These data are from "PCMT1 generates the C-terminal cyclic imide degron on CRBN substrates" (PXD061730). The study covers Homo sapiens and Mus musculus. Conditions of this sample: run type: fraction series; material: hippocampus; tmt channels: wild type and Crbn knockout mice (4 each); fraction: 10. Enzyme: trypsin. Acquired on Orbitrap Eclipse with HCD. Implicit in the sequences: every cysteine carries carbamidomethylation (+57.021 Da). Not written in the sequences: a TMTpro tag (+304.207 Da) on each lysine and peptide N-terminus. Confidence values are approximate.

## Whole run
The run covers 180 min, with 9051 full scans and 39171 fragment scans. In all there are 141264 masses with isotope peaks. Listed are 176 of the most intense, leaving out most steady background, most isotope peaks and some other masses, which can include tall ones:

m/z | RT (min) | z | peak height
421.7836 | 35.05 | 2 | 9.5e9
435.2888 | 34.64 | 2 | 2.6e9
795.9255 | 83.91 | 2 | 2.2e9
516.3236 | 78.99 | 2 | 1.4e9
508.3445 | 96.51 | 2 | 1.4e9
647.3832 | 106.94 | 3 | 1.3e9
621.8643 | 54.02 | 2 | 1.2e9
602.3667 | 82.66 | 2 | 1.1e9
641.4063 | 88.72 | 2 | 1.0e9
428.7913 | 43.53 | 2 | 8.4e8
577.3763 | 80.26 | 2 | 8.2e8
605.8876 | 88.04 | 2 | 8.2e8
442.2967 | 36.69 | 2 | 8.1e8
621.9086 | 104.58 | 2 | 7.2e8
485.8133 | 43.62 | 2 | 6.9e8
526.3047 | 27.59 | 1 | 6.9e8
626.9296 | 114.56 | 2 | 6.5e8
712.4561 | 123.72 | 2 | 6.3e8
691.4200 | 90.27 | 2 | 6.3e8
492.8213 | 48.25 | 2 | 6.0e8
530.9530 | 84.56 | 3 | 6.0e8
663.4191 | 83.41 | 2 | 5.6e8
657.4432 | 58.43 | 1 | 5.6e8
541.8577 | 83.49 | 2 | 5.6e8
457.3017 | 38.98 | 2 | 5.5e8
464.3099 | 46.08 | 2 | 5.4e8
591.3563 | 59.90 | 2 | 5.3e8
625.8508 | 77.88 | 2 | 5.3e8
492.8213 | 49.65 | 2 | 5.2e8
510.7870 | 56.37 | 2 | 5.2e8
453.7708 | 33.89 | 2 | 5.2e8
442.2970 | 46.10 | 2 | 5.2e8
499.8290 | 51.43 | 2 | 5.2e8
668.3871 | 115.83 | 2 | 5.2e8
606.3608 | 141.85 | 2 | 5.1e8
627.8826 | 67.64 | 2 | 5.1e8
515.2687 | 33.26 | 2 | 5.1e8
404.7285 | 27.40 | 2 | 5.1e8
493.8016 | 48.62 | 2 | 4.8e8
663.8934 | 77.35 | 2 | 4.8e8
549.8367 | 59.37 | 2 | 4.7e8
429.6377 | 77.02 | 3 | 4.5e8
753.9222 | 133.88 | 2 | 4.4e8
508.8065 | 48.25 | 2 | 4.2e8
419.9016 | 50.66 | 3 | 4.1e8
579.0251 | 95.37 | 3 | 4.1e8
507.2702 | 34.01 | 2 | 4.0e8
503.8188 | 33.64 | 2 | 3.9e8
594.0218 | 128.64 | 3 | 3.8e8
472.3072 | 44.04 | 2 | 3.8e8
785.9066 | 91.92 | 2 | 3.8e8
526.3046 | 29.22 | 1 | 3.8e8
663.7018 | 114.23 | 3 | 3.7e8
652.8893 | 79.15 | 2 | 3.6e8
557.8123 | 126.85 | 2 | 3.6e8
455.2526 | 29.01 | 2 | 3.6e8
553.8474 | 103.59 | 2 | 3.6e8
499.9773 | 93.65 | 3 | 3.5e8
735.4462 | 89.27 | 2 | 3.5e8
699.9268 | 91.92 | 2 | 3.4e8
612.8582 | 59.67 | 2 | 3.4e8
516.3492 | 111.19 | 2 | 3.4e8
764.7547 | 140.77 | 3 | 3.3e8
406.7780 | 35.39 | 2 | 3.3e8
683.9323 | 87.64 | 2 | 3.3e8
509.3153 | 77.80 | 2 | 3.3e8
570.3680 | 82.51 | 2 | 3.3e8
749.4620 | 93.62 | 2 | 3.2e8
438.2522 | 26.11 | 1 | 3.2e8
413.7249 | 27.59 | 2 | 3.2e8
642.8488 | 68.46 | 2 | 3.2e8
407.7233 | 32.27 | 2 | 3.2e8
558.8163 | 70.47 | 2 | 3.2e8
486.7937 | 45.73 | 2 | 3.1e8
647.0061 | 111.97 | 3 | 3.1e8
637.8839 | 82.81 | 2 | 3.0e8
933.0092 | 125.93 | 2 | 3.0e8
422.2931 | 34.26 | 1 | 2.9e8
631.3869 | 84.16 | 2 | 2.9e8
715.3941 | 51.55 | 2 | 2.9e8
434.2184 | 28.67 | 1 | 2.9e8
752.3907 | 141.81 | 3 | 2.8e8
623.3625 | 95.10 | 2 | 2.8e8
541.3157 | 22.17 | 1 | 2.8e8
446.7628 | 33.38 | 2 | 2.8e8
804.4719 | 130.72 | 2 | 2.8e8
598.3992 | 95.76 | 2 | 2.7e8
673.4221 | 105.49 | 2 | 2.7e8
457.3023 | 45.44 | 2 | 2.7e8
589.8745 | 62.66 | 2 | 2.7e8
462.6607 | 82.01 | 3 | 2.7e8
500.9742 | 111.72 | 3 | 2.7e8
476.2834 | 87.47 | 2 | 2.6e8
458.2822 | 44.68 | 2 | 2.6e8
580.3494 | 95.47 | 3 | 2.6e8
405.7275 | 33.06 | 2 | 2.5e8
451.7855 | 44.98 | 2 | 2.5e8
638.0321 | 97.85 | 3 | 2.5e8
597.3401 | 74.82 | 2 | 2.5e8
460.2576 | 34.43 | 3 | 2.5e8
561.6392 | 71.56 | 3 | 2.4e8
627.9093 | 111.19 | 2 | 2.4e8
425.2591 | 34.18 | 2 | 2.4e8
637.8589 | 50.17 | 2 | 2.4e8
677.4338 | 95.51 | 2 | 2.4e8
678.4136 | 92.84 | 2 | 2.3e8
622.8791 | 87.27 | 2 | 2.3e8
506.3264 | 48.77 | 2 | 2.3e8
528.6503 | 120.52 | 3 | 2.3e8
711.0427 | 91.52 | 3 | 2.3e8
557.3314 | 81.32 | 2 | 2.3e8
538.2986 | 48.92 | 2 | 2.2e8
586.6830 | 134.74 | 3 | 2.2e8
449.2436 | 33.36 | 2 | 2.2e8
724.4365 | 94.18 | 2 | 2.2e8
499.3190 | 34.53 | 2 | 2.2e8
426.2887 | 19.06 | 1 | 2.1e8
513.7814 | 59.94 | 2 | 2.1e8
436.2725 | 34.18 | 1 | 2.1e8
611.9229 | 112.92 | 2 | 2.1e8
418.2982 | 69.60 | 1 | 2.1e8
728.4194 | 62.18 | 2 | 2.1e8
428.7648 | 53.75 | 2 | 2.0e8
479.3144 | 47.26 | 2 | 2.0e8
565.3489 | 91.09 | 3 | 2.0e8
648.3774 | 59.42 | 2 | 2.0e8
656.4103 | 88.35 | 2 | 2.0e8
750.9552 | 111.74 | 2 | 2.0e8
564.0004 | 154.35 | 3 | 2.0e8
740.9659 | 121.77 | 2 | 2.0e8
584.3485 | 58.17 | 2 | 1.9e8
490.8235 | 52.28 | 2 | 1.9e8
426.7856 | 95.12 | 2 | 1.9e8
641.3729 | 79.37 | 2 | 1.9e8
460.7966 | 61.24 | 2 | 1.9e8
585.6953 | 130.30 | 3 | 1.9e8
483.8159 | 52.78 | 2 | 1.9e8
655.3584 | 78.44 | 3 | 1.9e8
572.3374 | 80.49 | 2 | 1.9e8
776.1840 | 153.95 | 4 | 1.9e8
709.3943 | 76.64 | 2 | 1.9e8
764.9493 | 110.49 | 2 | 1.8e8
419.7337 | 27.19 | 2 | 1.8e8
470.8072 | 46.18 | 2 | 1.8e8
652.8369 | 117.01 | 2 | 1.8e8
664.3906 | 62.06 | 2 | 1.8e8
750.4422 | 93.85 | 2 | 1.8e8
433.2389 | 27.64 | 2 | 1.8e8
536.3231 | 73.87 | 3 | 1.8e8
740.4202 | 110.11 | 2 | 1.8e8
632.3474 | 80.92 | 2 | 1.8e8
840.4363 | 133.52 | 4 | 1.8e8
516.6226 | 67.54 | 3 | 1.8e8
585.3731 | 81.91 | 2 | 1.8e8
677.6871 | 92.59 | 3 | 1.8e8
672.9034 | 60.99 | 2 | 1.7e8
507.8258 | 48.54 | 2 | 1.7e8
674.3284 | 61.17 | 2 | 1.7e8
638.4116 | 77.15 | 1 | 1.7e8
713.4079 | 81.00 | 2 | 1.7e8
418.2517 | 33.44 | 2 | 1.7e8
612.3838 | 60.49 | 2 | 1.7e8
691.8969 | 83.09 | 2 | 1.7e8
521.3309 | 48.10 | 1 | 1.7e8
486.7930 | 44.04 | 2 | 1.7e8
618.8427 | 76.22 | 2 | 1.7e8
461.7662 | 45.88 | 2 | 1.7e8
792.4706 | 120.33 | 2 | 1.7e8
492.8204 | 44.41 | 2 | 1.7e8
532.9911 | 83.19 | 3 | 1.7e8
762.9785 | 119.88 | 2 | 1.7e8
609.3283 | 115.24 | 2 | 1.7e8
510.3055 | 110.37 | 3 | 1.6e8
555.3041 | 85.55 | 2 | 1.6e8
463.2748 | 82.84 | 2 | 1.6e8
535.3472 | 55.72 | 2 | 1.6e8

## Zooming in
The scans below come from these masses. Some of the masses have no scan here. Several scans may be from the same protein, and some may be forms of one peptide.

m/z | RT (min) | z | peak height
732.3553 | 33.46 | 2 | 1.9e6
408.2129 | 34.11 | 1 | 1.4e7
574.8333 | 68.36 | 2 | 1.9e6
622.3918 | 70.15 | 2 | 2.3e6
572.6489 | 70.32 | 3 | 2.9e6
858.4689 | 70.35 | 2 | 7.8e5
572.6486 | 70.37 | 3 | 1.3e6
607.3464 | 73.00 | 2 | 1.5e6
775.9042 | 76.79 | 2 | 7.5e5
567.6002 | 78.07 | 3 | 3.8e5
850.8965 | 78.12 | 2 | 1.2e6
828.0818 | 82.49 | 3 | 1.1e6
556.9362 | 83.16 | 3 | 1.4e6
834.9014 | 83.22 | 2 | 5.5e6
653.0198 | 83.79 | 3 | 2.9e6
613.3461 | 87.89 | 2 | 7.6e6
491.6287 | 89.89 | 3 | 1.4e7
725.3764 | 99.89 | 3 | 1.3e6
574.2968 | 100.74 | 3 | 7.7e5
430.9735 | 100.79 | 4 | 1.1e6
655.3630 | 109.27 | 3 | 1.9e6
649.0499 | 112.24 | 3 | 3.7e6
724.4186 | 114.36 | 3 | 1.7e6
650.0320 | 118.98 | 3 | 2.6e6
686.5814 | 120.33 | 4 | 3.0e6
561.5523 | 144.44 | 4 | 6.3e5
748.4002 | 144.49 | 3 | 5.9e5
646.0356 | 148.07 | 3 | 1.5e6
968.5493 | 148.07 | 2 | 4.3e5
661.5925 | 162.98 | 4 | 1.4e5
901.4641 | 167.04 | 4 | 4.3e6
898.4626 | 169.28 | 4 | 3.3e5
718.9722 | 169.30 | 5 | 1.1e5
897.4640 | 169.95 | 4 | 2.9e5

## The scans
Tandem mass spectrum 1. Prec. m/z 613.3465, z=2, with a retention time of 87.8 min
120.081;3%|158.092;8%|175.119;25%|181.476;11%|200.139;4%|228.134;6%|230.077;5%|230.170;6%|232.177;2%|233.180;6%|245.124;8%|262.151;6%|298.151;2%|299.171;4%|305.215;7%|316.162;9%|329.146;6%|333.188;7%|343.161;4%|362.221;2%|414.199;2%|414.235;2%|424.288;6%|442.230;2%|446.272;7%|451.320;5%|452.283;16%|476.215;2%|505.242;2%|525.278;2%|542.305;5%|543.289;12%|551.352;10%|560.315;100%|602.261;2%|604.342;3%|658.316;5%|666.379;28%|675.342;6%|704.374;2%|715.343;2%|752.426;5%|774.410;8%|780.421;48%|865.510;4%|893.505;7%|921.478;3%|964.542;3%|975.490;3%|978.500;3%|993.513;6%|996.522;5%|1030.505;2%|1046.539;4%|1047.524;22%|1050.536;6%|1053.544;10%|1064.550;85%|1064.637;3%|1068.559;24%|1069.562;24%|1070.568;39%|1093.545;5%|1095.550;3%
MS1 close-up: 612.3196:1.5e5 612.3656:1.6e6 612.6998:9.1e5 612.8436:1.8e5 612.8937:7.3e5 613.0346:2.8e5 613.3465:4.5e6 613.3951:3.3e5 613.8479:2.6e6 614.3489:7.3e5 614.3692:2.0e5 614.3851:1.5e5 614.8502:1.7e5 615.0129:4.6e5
Peak assignments:
560.315	y(5)
780.421	b(4)
666.379	b(3)
175.119	y(1)
452.283	b(1)
543.289	y(5)-NH3
551.352	b(2)
316.162	y(3)-NH3
158.092	y(1)-NH3
774.410	y(7)
245.124	y(2)-NH3
333.188	y(3)
305.215	tag ion
446.272	y(4)
893.505	b(5)
329.146	VDN internal
262.151	y(2)
675.342	y(6)
228.134	NI internal
424.288	a(1)
658.316	y(6)-NH3
230.077	DN internal
542.305	y(5)-H2O
752.426	a(4)
200.139	NI-CO internal
865.510	a(5)
343.161	DNI internal
299.171	NIA internal
964.542	b(6)
120.081	imm. F
604.342	p-H2O^2
442.230	VDNI internal
414.199	DNIA internal
Proposed sequence: FVDNIASR [near certain, 99%]

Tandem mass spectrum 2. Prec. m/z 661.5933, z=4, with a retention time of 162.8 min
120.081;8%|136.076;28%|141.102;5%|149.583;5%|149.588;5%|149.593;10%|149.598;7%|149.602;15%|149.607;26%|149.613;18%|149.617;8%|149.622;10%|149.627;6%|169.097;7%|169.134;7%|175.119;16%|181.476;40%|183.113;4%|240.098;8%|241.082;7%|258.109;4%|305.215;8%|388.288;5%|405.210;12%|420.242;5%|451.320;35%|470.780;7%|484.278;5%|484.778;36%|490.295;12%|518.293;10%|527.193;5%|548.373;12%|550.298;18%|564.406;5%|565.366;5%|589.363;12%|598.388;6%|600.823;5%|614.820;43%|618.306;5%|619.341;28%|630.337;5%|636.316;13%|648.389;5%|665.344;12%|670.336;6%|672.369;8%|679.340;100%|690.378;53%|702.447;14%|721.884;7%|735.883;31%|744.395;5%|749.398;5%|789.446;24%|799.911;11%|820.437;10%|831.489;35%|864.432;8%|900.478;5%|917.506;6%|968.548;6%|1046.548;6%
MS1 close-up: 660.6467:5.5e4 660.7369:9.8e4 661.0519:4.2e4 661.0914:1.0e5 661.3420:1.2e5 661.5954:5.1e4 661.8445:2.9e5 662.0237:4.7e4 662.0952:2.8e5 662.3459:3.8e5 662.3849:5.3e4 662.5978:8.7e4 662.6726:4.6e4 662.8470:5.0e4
Peak assignments:
451.320	y(1)
136.076	imm. Y
636.316	b(3)
820.437	b(5)
120.081	imm. F
305.215	tag ion
598.388	y(2)
749.398	b(4)
420.242	b(1)
618.306	b(3)-H2O
Proposed sequence: DESLAYYIENQFHEFK as its M+2 isotope [likely, 75%]

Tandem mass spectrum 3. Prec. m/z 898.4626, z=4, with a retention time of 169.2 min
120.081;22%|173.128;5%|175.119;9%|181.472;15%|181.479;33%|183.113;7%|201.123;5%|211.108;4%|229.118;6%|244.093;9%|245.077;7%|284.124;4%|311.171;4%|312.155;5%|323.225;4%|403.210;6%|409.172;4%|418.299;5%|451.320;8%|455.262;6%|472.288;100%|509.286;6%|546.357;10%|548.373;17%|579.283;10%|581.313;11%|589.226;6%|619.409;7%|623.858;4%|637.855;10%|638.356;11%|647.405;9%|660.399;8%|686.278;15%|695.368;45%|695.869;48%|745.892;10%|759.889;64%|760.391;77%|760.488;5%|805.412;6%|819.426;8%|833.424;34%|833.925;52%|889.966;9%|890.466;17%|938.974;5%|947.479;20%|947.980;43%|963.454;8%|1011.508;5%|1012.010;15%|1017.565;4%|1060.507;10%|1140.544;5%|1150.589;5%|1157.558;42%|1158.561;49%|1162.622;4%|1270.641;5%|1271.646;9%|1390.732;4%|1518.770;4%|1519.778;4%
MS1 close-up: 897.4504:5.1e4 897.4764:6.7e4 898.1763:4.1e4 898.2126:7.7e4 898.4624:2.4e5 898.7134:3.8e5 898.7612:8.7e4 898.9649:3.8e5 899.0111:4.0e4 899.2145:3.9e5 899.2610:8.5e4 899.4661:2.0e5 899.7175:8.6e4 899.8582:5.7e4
Peak assignments:
472.288	y(4)
760.391	b(11)^2 iso1
759.889	b(11)^2
833.925	b(12)^2 iso1
1158.561	y(10) iso1
695.869	b(10)^2 iso1
695.368	b(10)^2
947.980	b(14)^2 iso1
1157.558	y(10)
833.424	b(12)^2
120.081	imm. F
947.479	b(14)^2
890.466	b(13)^2 iso1
686.278	PPGEW[Trp->Kynurenin]D internal
638.356	b(9)^2 iso1
581.313	b(8)^2
579.283	y(10)^2
1060.507	y(9)
637.855	b(9)^2
175.119	y(1)
244.093	DQ internal
889.966	b(13)^2
963.454	y(8)
183.113	VT-H2O internal
245.077	DE internal
229.118	DL internal
805.412	b(4)
509.286	b(6)^2
403.210	b(4)^2
589.226	PGEW[Trp->Kynurenin]D internal
455.262	y(4)-NH3
201.123	VT internal
173.128	VT-CO internal
1011.508	b(15)^2
1270.641	y(11)
938.974	b(14)-NH3^2
1519.778	b(11) iso1
1518.770	b(11)
1017.565	b(6)
284.124	PGE internal
Proposed sequence: DRNDLVSGIDEFLDQVTVLPPGEW[Trp->Kynurenin]DPSIR [very likely, 85%]

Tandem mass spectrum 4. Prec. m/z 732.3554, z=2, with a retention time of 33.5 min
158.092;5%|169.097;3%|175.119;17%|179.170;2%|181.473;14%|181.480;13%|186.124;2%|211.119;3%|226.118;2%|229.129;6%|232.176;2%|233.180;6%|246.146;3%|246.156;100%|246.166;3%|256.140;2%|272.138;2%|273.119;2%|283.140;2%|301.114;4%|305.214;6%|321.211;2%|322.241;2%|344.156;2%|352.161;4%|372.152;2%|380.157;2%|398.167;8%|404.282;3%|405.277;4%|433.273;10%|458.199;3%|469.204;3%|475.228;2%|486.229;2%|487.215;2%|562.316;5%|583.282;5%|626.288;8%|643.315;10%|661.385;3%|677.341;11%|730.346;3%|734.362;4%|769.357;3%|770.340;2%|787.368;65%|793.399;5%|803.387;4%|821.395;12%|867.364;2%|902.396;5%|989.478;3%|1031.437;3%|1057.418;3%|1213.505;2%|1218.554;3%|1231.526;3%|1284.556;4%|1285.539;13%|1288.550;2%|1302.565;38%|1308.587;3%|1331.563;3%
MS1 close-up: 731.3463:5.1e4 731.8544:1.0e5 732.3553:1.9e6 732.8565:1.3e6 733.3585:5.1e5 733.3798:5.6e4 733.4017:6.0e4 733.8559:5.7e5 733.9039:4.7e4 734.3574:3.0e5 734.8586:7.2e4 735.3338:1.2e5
Peak assignments:
246.156	y(2)
787.368	y(9)
175.119	y(1)
821.395	b(5)
677.341	b(3)
643.315	y(7)
433.273	b(1)
626.288	y(7)-NH3
398.167	PAGGD internal
229.129	y(2)-NH3
305.214	tag ion
902.396	y(10)
158.092	y(1)-NH3
562.316	b(2)
793.399	a(5)
803.387	b(5)-H2O
405.277	a(1)
734.362	b(4)
301.114	AGGD internal
1218.554	b(10)
1031.437	y(11)
989.478	b(7)
469.204	PAGGDA internal
730.346	y(8)
769.357	y(9)-H2O
458.199	y(5)-NH3
169.097	PA internal
344.156	y(3)-NH3
475.228	y(5)
226.118	PAG internal
283.140	PAGG internal
770.340	y(9)-NH3
Proposed sequence: QEN[Deamidated]GSPAGGDAR [near certain, 99%]

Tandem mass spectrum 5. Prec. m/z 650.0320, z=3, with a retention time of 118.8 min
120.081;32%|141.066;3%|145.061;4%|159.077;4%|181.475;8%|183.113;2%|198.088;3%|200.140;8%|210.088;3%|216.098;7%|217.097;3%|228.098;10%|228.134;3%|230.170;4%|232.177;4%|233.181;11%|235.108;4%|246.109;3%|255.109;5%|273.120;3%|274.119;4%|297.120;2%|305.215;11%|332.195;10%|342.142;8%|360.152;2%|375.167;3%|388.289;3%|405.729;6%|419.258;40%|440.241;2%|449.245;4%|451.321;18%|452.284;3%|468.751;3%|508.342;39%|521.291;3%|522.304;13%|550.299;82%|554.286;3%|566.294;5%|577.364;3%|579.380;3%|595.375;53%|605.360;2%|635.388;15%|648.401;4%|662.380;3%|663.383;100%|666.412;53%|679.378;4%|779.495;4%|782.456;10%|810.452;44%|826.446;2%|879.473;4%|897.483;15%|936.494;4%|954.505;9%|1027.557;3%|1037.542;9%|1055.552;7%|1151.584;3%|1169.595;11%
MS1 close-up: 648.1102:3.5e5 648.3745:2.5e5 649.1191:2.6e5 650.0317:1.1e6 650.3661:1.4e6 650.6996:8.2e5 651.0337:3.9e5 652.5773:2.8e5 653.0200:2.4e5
Peak assignments:
663.383	b(3)
550.299	b(2)
595.375	y(3)
666.412	y(4)
810.452	b(4)
419.258	b(1)
508.342	y(2)
120.081	imm. F
451.321	y(1)
897.483	b(5)
635.388	a(3)
522.304	a(2)
1169.595	b(8)
305.215	tag ion
228.098	SGT-H2O internal
782.456	a(4)
954.505	b(6)
1037.542	b(7)-H2O
200.140	NI-CO internal
1055.552	b(7)
216.098	TN internal
255.109	GTN-H2O internal
779.495	y(5)
648.401	y(4)-H2O
159.077	GT internal
879.473	b(5)-H2O
235.108	FS internal
145.061	SG internal
936.494	b(6)-H2O
217.097	FS-H2O internal
141.066	GT-H2O internal
198.088	TN-H2O internal
228.134	NI internal
246.109	SGT internal
1151.584	b(8)-H2O
1027.557	a(7)
273.120	GTN internal
577.364	y(3)-H2O
360.152	SGTN internal
Proposed sequence: NMLFSGTNIASGK [near certain, 99%]

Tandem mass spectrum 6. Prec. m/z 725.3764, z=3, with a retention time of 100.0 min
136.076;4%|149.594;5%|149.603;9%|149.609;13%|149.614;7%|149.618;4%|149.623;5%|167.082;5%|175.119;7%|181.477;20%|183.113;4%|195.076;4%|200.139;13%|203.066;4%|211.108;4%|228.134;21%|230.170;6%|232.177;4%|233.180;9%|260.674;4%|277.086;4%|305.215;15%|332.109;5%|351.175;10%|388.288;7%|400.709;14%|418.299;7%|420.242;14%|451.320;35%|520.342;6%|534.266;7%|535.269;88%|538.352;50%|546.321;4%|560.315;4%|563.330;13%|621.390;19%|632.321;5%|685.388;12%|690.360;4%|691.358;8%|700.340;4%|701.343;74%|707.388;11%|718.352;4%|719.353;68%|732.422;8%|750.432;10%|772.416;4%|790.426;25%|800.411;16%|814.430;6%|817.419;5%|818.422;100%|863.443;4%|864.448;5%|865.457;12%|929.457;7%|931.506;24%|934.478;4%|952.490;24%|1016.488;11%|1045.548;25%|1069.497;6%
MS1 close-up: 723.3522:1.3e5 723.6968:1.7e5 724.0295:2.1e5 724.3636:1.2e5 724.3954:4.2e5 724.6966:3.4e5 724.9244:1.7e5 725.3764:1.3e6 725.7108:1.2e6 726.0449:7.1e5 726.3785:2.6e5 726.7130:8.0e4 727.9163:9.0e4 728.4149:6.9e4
Peak assignments:
818.422	b(5)
535.269	b(2)
701.343	b(4)-H2O
719.353	b(4)
538.352	y(2)
451.320	y(1)
1045.548	b(7)
790.426	a(5)
952.490	y(6)-CH4SO
931.506	b(6)
228.134	IN internal
621.390	y(3)-CH4SO
800.411	b(5)-H2O
305.215	tag ion
420.242	b(1)
200.139	IN-CO internal
865.457	y(5)-CH4SO
685.388	y(3)
1016.488	y(6)
750.432	y(4)-CH4SO
691.358	a(4)
929.457	y(5)
520.342	y(2)-H2O
814.430	y(4)
632.321	b(3)
332.109	SDE internal
277.086	EM[Oxidation] internal
203.066	SD internal
260.674	y(2)-H2O^2
Proposed sequence: DDPSVINISDEM[Oxidation]SK [near certain, 99%]

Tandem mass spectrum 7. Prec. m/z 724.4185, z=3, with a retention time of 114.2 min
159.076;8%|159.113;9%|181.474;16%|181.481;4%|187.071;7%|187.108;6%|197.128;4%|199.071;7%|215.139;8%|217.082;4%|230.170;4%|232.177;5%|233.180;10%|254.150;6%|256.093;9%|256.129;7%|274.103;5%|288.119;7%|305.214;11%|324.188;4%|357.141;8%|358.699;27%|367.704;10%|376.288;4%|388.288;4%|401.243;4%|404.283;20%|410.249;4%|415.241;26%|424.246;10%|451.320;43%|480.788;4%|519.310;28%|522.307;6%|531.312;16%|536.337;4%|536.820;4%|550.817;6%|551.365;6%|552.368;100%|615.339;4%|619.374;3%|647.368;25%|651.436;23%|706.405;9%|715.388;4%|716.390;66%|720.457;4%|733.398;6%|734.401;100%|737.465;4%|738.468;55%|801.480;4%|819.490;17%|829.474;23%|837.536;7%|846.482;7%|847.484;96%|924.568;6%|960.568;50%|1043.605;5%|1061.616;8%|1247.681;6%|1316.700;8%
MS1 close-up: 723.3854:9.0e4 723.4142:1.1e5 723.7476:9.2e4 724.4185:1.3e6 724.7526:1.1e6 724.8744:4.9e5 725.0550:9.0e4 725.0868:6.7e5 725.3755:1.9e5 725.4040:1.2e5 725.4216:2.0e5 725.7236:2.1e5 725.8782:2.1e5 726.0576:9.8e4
Peak assignments:
734.401	b(4)
552.368	y(2)
847.484	b(5)
716.390	b(4)-H2O
738.468	y(4)
960.568	b(6)
451.320	y(1)
519.310	b(2)
647.368	b(3)
829.474	b(5)-H2O
651.436	y(3)
404.283	b(1)
819.490	a(5)
305.214	tag ion
706.405	a(4)
159.113	SV-CO internal
256.093	GES-H2O internal
159.076	TG internal
1316.700	b(10)-H2O
1061.616	b(7)
215.139	LT internal
837.536	y(5)
199.071	ES-H2O internal
288.119	TGE internal
187.071	GE internal
924.568	y(6)
187.108	SV internal
1247.681	b(9)
274.103	GES internal
1043.605	b(7)-H2O
376.288	a(1)
720.457	y(4)-H2O
217.082	ES internal
197.128	LT-H2O internal
619.374	a(3)
Proposed sequence: VDQSILTGESVSVTK [near certain, 99%]

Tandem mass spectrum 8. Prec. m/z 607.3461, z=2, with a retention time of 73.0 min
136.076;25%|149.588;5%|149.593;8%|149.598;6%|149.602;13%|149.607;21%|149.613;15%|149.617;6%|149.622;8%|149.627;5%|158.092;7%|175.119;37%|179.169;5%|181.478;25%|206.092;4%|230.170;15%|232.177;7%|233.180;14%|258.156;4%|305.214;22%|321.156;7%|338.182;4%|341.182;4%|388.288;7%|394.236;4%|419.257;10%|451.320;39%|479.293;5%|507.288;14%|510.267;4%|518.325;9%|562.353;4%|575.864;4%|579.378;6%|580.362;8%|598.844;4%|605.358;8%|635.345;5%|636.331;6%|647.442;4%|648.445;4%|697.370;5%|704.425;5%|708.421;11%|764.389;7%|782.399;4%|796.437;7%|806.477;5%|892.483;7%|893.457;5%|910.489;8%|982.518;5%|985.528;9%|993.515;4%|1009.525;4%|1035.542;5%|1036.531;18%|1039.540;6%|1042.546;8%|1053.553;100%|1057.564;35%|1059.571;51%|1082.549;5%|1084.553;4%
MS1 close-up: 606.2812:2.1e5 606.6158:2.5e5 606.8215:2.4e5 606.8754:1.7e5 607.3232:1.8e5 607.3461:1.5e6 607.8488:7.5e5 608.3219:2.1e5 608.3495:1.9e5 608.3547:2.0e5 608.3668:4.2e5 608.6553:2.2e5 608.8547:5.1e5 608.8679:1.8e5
Peak assignments:
175.119	y(1)
136.076	imm. Y
305.214	tag ion
419.257	b(1)
518.325	b(2)
605.358	b(3)
321.156	y(2)-NH3
158.092	y(1)-NH3
704.425	b(4)
510.267	y(4)
338.182	y(2)
Proposed sequence: NVSVTAYR [near certain, 99%]

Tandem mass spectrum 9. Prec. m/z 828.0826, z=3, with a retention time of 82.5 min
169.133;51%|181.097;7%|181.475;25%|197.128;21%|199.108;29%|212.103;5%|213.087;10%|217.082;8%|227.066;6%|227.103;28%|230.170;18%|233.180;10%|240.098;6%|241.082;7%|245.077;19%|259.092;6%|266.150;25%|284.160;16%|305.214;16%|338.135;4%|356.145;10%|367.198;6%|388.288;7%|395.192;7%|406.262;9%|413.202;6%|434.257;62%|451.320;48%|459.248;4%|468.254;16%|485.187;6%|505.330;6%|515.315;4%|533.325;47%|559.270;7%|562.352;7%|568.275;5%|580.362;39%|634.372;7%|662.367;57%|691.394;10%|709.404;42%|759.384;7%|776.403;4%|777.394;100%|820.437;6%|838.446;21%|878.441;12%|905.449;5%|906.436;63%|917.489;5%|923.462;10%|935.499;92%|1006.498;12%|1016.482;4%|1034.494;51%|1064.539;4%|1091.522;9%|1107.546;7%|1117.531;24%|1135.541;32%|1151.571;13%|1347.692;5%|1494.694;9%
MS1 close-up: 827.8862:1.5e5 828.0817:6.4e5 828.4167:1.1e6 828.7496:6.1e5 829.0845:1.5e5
Peak assignments:
777.394	b(4)
935.499	y(5)
906.436	b(5)
434.257	b(1)
662.367	b(3)
169.133	PV-CO internal
1034.494	b(6)
451.320	y(1)
533.325	b(2)
709.404	y(3)
580.362	y(2)
1135.541	b(7)
199.108	TP internal
227.103	EP internal
266.150	PVS-H2O internal
1117.531	b(7)-H2O
838.446	y(4)
197.128	PV internal
245.077	EN[Deamidated] internal
468.254	y(5)^2
305.214	tag ion
284.160	PVS internal
1151.571	y(7)
1006.498	a(6)
878.441	a(5)
691.394	y(3)-H2O
356.145	EPE internal
406.262	a(1)
217.082	SE internal
634.372	a(3)
759.384	b(4)-H2O
241.082	EE-H2O internal
562.352	y(2)-H2O
1107.546	a(7)
181.097	TP-H2O internal
259.092	EE internal
227.066	EN[Deamidated]-H2O internal
413.202	PVSE internal
820.437	y(4)-H2O
505.330	a(2)
485.187	EPEE internal
917.489	y(5)-H2O
1347.692	y(9)
459.248	y(5)-H2O^2
1016.482	b(6)-H2O
338.135	EPE-H2O internal
515.315	b(2)-H2O
1064.539	y(6)
Proposed sequence: EVEN[Deamidated]EQTPVSEPEEEK [near certain, 98%]

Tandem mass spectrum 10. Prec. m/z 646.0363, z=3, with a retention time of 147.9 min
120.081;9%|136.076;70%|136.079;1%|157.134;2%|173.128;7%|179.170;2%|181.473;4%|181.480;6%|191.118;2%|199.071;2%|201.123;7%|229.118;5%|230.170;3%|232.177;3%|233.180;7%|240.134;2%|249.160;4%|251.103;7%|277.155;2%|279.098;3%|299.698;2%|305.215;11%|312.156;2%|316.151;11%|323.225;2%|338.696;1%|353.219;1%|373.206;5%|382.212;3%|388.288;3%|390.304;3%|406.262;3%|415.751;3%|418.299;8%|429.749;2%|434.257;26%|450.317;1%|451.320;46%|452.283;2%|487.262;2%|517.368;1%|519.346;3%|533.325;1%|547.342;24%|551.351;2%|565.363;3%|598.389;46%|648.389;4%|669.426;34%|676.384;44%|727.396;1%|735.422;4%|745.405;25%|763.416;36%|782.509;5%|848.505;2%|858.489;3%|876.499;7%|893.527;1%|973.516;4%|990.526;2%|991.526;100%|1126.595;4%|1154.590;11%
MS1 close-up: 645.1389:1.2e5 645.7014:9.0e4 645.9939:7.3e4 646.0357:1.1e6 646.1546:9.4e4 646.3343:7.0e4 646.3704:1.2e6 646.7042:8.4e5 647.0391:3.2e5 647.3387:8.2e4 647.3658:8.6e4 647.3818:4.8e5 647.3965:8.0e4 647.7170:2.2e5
Peak assignments:
991.526	b(6)
136.076	imm. Y
451.320	y(1)
598.389	y(2)
676.384	b(3)
763.416	b(4)
669.426	y(3)
434.257	b(1)
745.405	b(4)-H2O
547.342	b(2)
316.151	SLD internal
1154.590	b(7)
305.215	tag ion
120.081	imm. F
201.123	SL internal
251.103	DY-CO internal
173.128	SL-CO internal
876.499	b(5)
782.509	y(4)
229.118	LD internal
249.160	YL-CO internal
1126.595	a(7)
973.516	b(6)-H2O
648.389	a(3)
735.422	a(4)
279.098	DY internal
858.489	b(5)-H2O
406.262	a(1)
519.346	a(2)
277.155	YL internal
848.505	a(5)
299.698	y(2)^2
Proposed sequence: ELESLDYLAFK [near certain, 99%]

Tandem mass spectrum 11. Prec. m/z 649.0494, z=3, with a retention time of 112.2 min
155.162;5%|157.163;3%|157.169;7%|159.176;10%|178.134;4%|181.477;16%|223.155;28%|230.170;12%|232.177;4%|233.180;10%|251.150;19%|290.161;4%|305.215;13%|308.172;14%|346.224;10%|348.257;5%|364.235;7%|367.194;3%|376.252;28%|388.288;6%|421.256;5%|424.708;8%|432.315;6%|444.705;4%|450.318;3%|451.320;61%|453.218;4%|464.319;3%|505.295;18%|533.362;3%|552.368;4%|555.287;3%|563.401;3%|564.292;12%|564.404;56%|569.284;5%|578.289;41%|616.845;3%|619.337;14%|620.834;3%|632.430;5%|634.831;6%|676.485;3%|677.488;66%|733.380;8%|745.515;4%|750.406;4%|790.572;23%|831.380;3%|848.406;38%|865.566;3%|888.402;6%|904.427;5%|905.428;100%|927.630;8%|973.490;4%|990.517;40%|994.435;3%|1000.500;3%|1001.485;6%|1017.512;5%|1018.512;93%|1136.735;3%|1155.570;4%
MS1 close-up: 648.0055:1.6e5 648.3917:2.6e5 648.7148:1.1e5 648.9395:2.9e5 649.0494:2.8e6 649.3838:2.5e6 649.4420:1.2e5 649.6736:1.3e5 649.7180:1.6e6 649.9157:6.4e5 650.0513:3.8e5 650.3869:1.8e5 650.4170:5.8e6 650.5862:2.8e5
Peak assignments:
905.428	b(6)
1018.512	b(7)
677.488	y(3)
451.320	y(1)
564.404	y(2)
578.289	b(8)^2
990.517	a(7)
848.406	b(5)
376.252	b(1)
223.155	IH-CO internal
790.572	y(4)
251.150	IH internal
505.295	b(2)
619.337	b(3)
308.172	GIH internal
305.215	tag ion
927.630	y(5)
733.380	b(4)
364.235	IHI internal
1001.485	b(7)-NH3
888.402	b(6)-NH3
634.831	b(9)^2
348.257	a(1)
569.284	b(8)-H2O^2
421.256	GIHI internal
1155.570	b(8)
1000.500	b(7)-H2O
831.380	b(5)-NH3
464.319	y(5)^2
Proposed sequence: AENNDGIHIILK [near certain, 99%]

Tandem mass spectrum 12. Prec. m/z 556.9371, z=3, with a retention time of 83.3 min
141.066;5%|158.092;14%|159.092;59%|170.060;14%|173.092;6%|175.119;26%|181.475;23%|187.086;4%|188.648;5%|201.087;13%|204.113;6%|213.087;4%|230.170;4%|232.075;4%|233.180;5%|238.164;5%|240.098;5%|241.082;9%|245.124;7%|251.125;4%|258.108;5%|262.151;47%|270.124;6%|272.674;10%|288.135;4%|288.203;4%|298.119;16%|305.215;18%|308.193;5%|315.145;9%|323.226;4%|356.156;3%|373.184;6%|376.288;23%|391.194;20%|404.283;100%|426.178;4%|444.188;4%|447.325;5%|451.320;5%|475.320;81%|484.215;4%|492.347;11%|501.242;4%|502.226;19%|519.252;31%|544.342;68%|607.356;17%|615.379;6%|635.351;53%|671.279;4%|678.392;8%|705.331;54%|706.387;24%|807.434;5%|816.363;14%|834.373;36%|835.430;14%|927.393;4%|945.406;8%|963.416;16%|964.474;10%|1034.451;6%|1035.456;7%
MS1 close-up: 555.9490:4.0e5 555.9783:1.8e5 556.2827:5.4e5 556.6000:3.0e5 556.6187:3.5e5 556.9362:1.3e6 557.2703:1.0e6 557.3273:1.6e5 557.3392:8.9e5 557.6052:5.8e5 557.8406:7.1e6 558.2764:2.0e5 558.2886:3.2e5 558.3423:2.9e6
Peak assignments:
404.283	b(1)
475.320	b(2)
159.092	imm. W
705.331	y(5)
635.351	b(3)
262.151	y(2)
834.373	y(6)
519.252	y(4)
175.119	y(1)
706.387	b(4)
376.288	a(1)
391.194	y(3)
502.226	y(4)-NH3
305.215	tag ion
607.356	a(3)
963.416	y(7)
835.430	b(5)
158.092	y(1)-NH3
816.363	y(6)-H2O
201.087	AE internal
964.474	b(6)
315.145	WQ internal
945.406	y(7)-H2O
678.392	a(4)
245.124	y(2)-NH3
1035.456	y(8) iso1
1034.451	y(8)
173.092	AE-CO internal
373.184	y(3)-H2O
447.325	a(2)
258.108	QE internal
240.098	QE-H2O internal
807.434	a(5)
426.178	EWQ-H2O internal
501.242	y(4)-H2O
444.188	EWQ internal
232.075	AC internal
251.125	y(4)-H2O^2
Proposed sequence: VACAEEWQESR [near certain, 99%]

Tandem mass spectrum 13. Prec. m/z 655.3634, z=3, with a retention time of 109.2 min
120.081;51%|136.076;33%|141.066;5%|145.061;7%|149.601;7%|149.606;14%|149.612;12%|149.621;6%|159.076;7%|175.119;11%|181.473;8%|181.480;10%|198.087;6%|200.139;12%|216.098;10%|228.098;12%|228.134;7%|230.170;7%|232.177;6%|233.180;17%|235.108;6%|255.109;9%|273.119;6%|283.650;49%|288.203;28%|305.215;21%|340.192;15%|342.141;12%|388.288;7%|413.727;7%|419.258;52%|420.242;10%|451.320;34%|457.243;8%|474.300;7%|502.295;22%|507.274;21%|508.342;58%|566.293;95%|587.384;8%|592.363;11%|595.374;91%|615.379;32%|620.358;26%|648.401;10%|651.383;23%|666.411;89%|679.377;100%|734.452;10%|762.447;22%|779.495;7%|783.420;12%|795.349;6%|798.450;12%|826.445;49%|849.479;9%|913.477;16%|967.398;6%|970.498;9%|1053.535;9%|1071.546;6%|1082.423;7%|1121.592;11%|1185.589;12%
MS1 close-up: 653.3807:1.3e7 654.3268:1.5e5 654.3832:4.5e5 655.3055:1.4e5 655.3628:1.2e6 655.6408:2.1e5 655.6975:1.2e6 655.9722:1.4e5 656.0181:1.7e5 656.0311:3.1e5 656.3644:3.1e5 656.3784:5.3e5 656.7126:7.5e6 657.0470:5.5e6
Against scan 5, the neutral mass is about 15.99 Da heavier. Shared peaks include that scan's b(1), y(1), y(2), y(3), y(4) and y(5). Moved by the same mass: scan 5's b(2) to 566.293, b(3) to 679.377, b(4) to 826.445, b(5) to 913.477, b(6) to 970.498.
Peak assignments:
679.377	b(3)
566.293	b(2)
595.374	y(3)
666.411	y(4)
508.342	y(2)
419.258	b(1)
120.081	imm. F
826.445	b(4)
451.320	y(1)
615.379	b(3)-CH4SO
651.383	a(3)
502.295	b(2)-CH4SO
762.447	b(4)-CH4SO
305.215	tag ion
913.477	b(5)
798.450	a(4)
1185.589	b(8)
200.139	NI-CO internal
1121.592	b(8)-CH4SO
648.401	y(4)-H2O
216.098	TN internal
970.498	b(6)
849.479	b(5)-CH4SO
1053.535	b(7)-H2O
255.109	GTN-H2O internal
159.076	GT internal
228.134	NI internal
779.495	y(5)
145.061	SG internal
1071.546	b(7)
235.108	FS internal
273.119	GTN internal
198.087	TN-H2O internal
141.066	GT-H2O internal
Proposed sequence: NM[Oxidation]LFSGTNIASGK [near certain, 99%]

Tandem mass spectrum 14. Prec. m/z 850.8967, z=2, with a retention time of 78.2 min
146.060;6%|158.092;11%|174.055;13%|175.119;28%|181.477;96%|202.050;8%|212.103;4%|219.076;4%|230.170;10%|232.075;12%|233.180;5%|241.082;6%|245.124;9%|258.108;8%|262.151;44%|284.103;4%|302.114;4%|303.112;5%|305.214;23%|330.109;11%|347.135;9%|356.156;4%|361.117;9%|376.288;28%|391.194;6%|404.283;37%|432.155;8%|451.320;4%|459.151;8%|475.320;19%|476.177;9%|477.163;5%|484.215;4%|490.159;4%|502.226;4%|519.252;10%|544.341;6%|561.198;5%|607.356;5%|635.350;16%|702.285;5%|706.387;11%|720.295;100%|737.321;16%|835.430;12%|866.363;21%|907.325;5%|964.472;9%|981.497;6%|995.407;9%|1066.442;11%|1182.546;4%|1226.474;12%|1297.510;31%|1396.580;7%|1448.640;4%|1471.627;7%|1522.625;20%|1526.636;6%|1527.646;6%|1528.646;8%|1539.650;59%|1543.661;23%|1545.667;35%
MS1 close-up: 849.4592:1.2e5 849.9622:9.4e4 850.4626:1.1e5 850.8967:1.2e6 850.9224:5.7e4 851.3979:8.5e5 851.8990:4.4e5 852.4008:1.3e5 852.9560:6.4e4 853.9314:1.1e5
Compared with scan 12, this peptide measures about 31.99 Da heavier. The peaks in common include that scan's b(3), b(4), b(5), b(6), y(1), y(2), y(3) and y(4). Moved by the same mass: that scan's y(5) to 737.321, y(6) to 866.363, y(7) to 995.407, y(8) to 1066.442.
Peak assignments:
720.295	y(5)-NH3
262.151	y(2)
404.283	b(1)
1297.510	y(10)
175.119	y(1)
376.288	a(1)
305.214	tag ion
866.363	y(6)
475.320	b(2)
737.321	y(5)
635.350	b(3)
835.430	b(5)
232.075	AC internal
1226.474	y(9)
706.387	b(4)
158.092	y(1)-NH3
1066.442	y(8)
519.252	y(4)
964.472	b(6)
995.407	y(7)
245.124	y(2)-NH3
347.135	W[Dioxidation]Q internal
476.177	EW[Dioxidation]Q internal
361.117	CAE internal
432.155	ACAE internal
258.108	QE internal
459.151	EEW[Dioxidation]-H2O internal
391.194	y(3)
303.112	ACA internal
607.356	a(3)
477.163	EEW[Dioxidation] internal
490.159	CAEE internal
502.226	y(4)-NH3
1182.546	b(7)
Proposed sequence: VACAEEW[Dioxidation]QESR [very likely, 90%]

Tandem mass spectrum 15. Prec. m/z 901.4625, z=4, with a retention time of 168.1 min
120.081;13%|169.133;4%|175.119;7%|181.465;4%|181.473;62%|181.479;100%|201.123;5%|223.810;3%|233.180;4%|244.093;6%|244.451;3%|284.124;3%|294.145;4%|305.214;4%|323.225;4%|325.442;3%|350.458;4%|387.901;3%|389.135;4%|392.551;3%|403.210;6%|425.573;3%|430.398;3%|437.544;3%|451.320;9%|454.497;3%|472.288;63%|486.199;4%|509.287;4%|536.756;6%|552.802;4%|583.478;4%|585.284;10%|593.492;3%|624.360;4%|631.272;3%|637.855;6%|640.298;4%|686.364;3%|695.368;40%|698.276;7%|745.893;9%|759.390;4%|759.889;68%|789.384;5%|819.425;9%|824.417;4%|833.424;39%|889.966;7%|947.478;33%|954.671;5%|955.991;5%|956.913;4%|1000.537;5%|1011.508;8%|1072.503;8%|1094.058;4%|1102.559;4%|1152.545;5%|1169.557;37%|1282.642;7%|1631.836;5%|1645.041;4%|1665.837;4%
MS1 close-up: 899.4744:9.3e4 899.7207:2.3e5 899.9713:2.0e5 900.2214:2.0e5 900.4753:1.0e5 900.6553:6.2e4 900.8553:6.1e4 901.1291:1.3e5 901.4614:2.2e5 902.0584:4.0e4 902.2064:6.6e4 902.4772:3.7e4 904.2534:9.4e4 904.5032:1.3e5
Compared with scan 3, the neutral mass is about 12.00 Da heavier. The peaks in common include scan 3's b(10)^2, b(11)^2, b(12)^2, b(13)^2, b(14)^2, b(15)^2, y(1) and y(4). Moved by the same mass, divided by the ion's charge: scan 3's y(9) to 1072.503, y(10) to 1169.557, y(10)^2 to 585.284, y(11) to 1282.642.
Peak assignments:
759.889	b(11)^2
472.288	y(4)
695.368	b(10)^2
833.424	b(12)^2
1169.557	y(10)
947.478	b(14)^2
120.081	imm. F
585.284	y(10)^2
1011.508	b(15)^2
1072.503	y(9)
698.276	PPGEW[Oxidation]D internal
1282.642	y(11)
889.966	b(13)^2
175.119	y(1)
244.093	DQ internal
637.855	b(9)^2
403.210	b(4)^2
536.756	y(9)^2
201.123	VT internal
1000.537	b(6)-NH3
789.384	y(6)
824.417	b(12)-H2O^2
1102.559	b(17)-H2O^2
305.214	tag ion
1665.837	b(12)
552.802	b(7)^2
486.199	PGEW[Oxidation] internal
509.287	b(6)^2
686.364	b(10)-H2O^2
284.124	PGE internal
Proposed sequence: DRNDLVSGIDEFLDQVTVLPPGEW[Oxidation]DPSIR [toss-up, 60%]; alternatively DRNDLVSGIDEFLDQVTVLPP[Oxidation]GEWDPSIR [long shot, 10%]

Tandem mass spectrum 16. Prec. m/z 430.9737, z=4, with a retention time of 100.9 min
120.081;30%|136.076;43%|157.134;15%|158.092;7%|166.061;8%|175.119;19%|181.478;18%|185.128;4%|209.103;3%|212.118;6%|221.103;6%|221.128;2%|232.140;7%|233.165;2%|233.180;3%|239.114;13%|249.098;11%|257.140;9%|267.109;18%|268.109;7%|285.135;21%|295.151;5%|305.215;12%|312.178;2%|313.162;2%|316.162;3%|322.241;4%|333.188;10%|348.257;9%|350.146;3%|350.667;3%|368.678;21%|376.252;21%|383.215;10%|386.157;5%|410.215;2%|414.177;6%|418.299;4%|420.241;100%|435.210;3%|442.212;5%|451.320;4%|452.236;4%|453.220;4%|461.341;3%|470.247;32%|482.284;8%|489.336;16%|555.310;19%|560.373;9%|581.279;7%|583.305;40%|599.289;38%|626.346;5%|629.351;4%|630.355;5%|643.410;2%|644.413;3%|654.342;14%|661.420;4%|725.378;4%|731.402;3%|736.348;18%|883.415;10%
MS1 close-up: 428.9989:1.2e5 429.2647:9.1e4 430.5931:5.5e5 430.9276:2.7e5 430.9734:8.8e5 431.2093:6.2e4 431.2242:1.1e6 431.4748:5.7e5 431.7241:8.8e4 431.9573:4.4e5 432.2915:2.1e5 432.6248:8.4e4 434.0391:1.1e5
Peak assignments:
420.241	b(1)
136.076	imm. Y
583.305	b(2)
599.289	y(5)
470.247	y(4)
120.081	imm. F
368.678	y(6)^2
285.135	FH internal
175.119	y(1)
555.310	a(2)
736.348	y(6)
267.109	HE internal
157.134	AI-CO internal
654.342	b(3)
239.114	HT internal
305.215	tag ion
249.098	HE-H2O internal
883.415	y(7)
333.188	y(3)
257.140	FH-CO internal
581.279	y(5)-H2O
232.140	y(2)
158.092	y(1)-NH3
221.103	HT-H2O internal
414.177	FHE internal
442.212	y(7)^2
626.346	a(3)
725.378	b(4)
453.220	y(4)-NH3
185.128	AI internal
452.236	y(4)-H2O
316.162	y(3)-NH3
Proposed sequence: DYAAIFHEHTGR [near certain, 99%]

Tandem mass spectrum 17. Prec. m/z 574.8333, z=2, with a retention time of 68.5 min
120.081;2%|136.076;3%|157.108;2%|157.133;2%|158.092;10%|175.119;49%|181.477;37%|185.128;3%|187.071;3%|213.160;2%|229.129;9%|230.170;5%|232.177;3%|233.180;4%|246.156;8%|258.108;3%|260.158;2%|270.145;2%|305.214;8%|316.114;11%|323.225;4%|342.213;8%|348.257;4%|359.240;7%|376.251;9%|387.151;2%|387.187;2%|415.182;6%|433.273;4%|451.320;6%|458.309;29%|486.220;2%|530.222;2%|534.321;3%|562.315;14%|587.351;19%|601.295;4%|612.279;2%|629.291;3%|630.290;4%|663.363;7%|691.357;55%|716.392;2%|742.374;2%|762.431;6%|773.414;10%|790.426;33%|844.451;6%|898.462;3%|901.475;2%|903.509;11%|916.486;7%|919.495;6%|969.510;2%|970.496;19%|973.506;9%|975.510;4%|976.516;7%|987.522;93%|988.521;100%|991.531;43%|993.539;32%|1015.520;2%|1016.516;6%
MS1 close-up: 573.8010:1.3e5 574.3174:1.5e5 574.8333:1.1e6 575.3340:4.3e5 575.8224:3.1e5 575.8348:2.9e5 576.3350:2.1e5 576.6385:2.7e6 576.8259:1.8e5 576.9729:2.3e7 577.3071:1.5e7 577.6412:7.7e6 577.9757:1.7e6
Peak assignments:
691.357	b(4)
175.119	y(1)
790.426	b(5)
458.309	y(4)
587.351	y(5)
562.315	b(3)
903.509	b(6)
316.114	GEE internal
773.414	y(7)
158.092	y(1)-NH3
229.129	y(2)-NH3
376.251	b(1)
342.213	y(3)-NH3
305.214	tag ion
246.156	y(2)
359.240	y(3)
663.363	a(4)
762.431	a(5)
415.182	GEEV internal
348.257	a(1)
433.273	b(2)
534.321	a(3)
716.392	y(6)
157.108	y(1)-H2O
Proposed sequence: AGEEVLAR [near certain, 99%]

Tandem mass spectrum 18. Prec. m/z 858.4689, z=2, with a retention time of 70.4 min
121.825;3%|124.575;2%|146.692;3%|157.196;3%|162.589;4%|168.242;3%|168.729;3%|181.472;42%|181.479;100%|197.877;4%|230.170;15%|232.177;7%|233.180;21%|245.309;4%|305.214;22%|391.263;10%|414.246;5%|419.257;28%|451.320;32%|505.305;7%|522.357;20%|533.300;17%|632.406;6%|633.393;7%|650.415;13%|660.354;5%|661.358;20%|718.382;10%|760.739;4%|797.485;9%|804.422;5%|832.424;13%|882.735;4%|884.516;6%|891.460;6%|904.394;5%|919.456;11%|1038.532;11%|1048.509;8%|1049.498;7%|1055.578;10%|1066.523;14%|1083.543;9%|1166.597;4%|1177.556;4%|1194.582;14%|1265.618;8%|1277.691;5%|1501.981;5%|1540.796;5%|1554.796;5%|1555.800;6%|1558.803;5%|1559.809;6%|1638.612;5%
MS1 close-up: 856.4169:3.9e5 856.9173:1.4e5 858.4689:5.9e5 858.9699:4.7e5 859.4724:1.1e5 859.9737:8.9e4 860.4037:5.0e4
Peak assignments:
451.320	y(1)
419.257	b(1)
305.214	tag ion
661.358	b(3)
522.357	y(2)
533.300	b(2)
1194.582	b(8)
1066.523	b(7)
650.415	y(3)
832.424	b(5)
919.456	b(6)
1038.532	a(7)
1055.578	y(7)
718.382	b(4)
391.263	a(1)
797.485	y(4)
1265.618	b(9)
1048.509	b(7)-H2O
633.393	y(3)-NH3
1049.498	b(7)-NH3
505.305	a(2)
884.516	y(5)
632.406	y(3)-H2O
891.460	a(6)
1177.556	b(8)-NH3
Proposed sequence: NNQGNSFQAK [near certain, 99%]

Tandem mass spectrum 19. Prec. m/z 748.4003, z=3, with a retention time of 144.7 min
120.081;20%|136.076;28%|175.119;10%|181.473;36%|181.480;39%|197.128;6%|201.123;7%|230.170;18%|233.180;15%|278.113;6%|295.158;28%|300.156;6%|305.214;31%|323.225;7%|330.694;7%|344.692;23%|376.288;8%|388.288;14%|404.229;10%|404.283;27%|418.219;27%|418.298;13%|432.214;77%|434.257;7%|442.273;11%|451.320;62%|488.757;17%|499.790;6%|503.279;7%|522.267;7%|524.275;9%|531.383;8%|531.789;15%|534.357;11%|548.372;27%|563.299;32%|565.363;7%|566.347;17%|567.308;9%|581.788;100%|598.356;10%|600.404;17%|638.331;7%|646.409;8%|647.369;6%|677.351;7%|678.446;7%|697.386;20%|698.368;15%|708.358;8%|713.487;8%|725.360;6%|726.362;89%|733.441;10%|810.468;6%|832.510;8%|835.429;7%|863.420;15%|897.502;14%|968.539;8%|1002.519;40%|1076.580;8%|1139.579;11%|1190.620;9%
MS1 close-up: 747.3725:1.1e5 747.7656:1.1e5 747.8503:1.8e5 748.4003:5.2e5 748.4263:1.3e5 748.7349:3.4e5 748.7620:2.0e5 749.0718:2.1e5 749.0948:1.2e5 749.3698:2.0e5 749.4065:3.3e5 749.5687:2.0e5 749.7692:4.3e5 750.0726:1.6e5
Peak assignments:
581.788	b(7)^2
726.362	b(3)
432.214	b(4)^2
451.320	y(1)
563.299	b(2)
305.214	tag ion
136.076	imm. Y
697.386	y(3)
488.757	b(5)^2
566.347	y(2)
863.420	b(4)
698.368	a(3)
897.502	y(5)
524.275	b(6)^2
968.539	y(6)
708.358	b(3)-H2O
434.257	b(1)
835.429	a(4)
201.123	SL internal
638.331	b(8)^2
300.156	LAD internal
810.468	y(4)
Proposed sequence: EEYHLADLASLMDK [near certain, 99%]
Looks chimeric with: ILDSVEDNYIVLNK/3 at m/z 748.43, with b(2) 531.383, y(2) 565.363, b(3) 646.409, y(3) 678.446, b(4) 733.441, b(5) 832.510, b(7) 1076.580, b(8) 1190.620

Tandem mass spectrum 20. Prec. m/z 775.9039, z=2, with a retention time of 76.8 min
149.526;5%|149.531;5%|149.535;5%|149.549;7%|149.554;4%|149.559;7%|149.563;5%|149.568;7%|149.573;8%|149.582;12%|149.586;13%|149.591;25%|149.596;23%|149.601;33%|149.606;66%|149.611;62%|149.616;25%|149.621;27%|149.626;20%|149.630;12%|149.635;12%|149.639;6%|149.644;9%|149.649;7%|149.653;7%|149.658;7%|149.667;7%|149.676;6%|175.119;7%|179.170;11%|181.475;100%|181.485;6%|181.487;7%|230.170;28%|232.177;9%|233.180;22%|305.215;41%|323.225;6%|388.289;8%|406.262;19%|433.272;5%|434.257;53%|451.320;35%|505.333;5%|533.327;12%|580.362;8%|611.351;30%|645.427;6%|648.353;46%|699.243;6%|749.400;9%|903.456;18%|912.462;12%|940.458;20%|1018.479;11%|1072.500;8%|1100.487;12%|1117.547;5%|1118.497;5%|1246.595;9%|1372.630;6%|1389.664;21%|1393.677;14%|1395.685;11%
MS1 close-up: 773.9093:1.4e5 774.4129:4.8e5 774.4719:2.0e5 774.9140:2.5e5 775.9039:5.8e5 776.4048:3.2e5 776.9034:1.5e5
Peak assignments:
434.257	b(1)
648.353	b(3)
305.215	tag ion
451.320	y(1)
611.351	y(2)
940.458	b(5)
406.262	a(1)
903.456	y(4)
533.327	b(2)
1100.487	b(6)
912.462	a(5)
1018.479	y(5)
1072.500	a(6)
505.333	a(2)
1117.547	y(6)
Proposed sequence: EVDEYCK [near certain, 98%]

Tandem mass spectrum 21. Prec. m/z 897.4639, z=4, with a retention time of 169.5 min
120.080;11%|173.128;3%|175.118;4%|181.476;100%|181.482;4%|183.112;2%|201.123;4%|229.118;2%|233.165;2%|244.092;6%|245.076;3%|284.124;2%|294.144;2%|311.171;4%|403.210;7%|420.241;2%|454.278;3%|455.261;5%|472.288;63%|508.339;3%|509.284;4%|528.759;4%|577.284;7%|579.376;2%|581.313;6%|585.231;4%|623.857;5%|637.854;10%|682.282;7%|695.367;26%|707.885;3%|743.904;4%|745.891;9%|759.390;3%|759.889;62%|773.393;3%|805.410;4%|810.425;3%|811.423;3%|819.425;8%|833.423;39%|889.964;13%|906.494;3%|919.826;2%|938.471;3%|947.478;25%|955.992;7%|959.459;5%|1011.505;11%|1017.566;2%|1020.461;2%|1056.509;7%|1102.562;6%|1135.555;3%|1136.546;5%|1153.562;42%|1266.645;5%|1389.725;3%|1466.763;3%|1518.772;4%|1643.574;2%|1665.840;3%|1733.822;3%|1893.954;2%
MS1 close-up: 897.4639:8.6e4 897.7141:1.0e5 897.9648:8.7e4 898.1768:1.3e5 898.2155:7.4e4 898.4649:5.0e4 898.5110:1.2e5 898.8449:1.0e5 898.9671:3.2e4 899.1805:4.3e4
Relative to scan 3, this peptide measures about 3.99 Da lighter. The peaks in common include scan 3's b(11), b(11)^2, b(12)^2, b(13)^2, b(14)^2, b(15)^2, y(1) and y(4). Moved by the same mass, divided by the ion's charge: that scan's y(8) to 959.459, y(9) to 1056.509, y(10) to 1153.562, y(10)^2 to 577.284, y(11) to 1266.645.
Peak assignments:
472.288	y(4)
759.889	b(11)^2
1153.562	y(10)
833.423	b(12)^2
695.367	b(10)^2
947.478	b(14)^2
889.964	b(13)^2
1011.505	b(15)^2
120.080	imm. F
637.854	b(9)^2
1056.509	y(9)
403.210	b(4)^2
682.282	PPGEWD internal
577.284	y(10)^2
1102.562	b(17)-H2O^2
581.313	b(8)^2
244.092	DQ internal
959.459	y(8)
455.261	y(4)-NH3
1136.546	y(10)-NH3
1266.645	y(11)
201.123	VT internal
528.759	y(9)^2
585.231	PGEWD internal
175.118	y(1)
509.284	b(6)^2
805.410	b(4)
1518.772	b(11)
173.128	VT-CO internal
1135.555	y(10)-H2O
1466.763	y(13)
773.393	y(6)
1389.725	b(10)
245.076	DE internal
938.471	b(14)-H2O^2
454.278	y(4)-H2O
1665.840	b(12)
183.112	VT-H2O internal
1893.954	b(14)
420.241	b(1)
229.118	DL internal
1017.566	b(6)
284.124	PGE internal
Proposed sequence: DRNDLVSGIDEFLDQVTVLPPGEWDPSIR [near certain, 99%]

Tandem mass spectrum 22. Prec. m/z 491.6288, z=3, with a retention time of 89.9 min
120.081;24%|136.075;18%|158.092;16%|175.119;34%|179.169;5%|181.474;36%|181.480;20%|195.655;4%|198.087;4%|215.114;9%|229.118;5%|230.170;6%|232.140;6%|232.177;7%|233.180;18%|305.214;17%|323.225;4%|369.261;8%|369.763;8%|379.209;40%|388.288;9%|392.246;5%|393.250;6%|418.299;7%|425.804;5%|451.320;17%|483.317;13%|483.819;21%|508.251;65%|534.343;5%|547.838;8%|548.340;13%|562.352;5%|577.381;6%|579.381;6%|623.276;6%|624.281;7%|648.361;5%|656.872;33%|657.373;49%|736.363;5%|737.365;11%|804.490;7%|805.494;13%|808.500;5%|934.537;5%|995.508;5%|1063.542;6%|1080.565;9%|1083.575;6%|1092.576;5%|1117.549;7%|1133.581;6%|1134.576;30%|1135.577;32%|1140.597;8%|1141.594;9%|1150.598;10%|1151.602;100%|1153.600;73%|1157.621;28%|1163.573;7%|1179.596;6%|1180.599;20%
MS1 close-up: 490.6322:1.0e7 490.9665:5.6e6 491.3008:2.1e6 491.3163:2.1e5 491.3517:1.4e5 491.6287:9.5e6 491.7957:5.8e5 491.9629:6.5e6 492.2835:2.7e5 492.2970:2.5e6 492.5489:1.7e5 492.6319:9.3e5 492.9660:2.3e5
Peak assignments:
508.251	y(4)
379.209	y(3)
175.119	y(1)
120.081	imm. F
305.214	tag ion
158.092	y(1)-NH3
483.317	b(3)^2
215.114	y(2)-NH3
547.838	b(4)^2
369.261	b(1)^2
623.276	y(5)
232.140	y(2)
736.363	y(6)
425.804	b(2)^2
Proposed sequence: KLDEFGR [near certain, 99%]

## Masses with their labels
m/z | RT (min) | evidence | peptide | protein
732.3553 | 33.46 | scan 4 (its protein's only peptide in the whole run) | QEN[Deamidated]GSPAGGDAR | Lpgat1 (rests on one peptide)
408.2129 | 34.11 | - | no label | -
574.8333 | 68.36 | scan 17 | AGEEVLAR | Phf20l1
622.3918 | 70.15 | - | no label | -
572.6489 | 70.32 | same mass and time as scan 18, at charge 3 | NNQGNSFQAK | Phf20l1
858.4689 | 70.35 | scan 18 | NNQGNSFQAK | Phf20l1
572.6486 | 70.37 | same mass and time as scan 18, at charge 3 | NNQGNSFQAK | Phf20l1
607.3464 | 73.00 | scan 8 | NVSVTAYR | Akr1e2
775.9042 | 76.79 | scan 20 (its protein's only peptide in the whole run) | EVDEYCK | Sord (rests on one peptide)
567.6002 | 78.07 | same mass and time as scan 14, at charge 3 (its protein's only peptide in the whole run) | VACAEEW[Dioxidation]QESR | Tiprl (rests on one peptide)
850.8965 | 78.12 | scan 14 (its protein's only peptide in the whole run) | VACAEEW[Dioxidation]QESR | Tiprl (rests on one peptide)
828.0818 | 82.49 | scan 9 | EVEN[Deamidated]EQTPVSEPEEEK | Epb41l2
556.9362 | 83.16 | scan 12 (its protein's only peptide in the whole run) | VACAEEWQESR | Tiprl (rests on one peptide)
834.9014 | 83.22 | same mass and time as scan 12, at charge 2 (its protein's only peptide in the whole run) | VACAEEWQESR | Tiprl (rests on one peptide)
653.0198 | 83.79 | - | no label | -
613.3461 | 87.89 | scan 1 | FVDNIASR | Mrps27
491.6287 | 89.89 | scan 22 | KLDEFGR | Atp2a3
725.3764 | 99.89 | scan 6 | DDPSVINISDEM[Oxidation]SK | Slc4a10
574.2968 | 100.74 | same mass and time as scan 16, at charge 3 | DYAAIFHEHTGR | Ctnna3
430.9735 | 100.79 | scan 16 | DYAAIFHEHTGR | Ctnna3
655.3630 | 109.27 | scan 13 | NM[Oxidation]LFSGTNIASGK | Atp2a3
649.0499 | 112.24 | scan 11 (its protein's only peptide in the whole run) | AENNDGIHIILK | Ubp1 (rests on one peptide)
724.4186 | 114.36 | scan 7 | VDQSILTGESVSVTK | Atp2a3
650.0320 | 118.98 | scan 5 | NMLFSGTNIASGK | Atp2a3
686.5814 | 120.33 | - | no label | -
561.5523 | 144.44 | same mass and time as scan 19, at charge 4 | EEYHLADLASLMDK | Mrps27
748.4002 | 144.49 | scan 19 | EEYHLADLASLMDK | Mrps27
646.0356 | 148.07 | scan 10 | ELESLDYLAFK | Ctnna3
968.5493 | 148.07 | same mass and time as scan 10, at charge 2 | ELESLDYLAFK | Ctnna3
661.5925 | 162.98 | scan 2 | DESLAYYIENQFHEFK as its M+2 isotope (uncertain) | Tfrc, if the peptide is right
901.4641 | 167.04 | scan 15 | DRNDLVSGIDEFLDQVTVLPPGEW[Oxidation]DPSIR (uncertain) | Slc4a10, if the peptide is right
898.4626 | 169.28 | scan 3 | DRNDLVSGIDEFLDQVTVLPPGEW[Trp->Kynurenin]DPSIR | Slc4a10
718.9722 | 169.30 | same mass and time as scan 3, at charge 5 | DRNDLVSGIDEFLDQVTVLPPGEW[Trp->Kynurenin]DPSIR | Slc4a10
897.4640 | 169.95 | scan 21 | DRNDLVSGIDEFLDQVTVLPPGEWDPSIR | Slc4a10

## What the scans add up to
- Scans 1 and 19: 2 peptides of Small ribosomal subunit protein mS27 (Mrps27, Q8BK72). These scans cover residues 46-59 and 75-82 of its 415 residues.
- Scans 3, 6 and 21: 2 peptides of Sodium-driven chloride bicarbonate exchanger (Slc4a10, Q5DTL9). These scans cover residues 409-437 and 1077-1090 of its 1118 residues. Scan 15 may belong here too.
- Scans 5, 7, 13 and 22: 3 peptides of Sarcoplasmic/endoplasmic reticulum calcium ATPase 3 (Atp2a3, Q64518). These scans cover residues 175-189, 206-218 and 252-258 of its 999 residues.
- Scans 10 and 16: 2 peptides of Catenin alpha-3 (Ctnna3, Q65CL1). These scans cover residues 180-190 and 413-424 of its 895 residues.
- Scans 17 and 18: 2 peptides of PHD finger protein 20-like protein 1 (Phf20l1, Q8CCJ9). These scans cover residues 89-96 and 265-274 of its 1013 residues.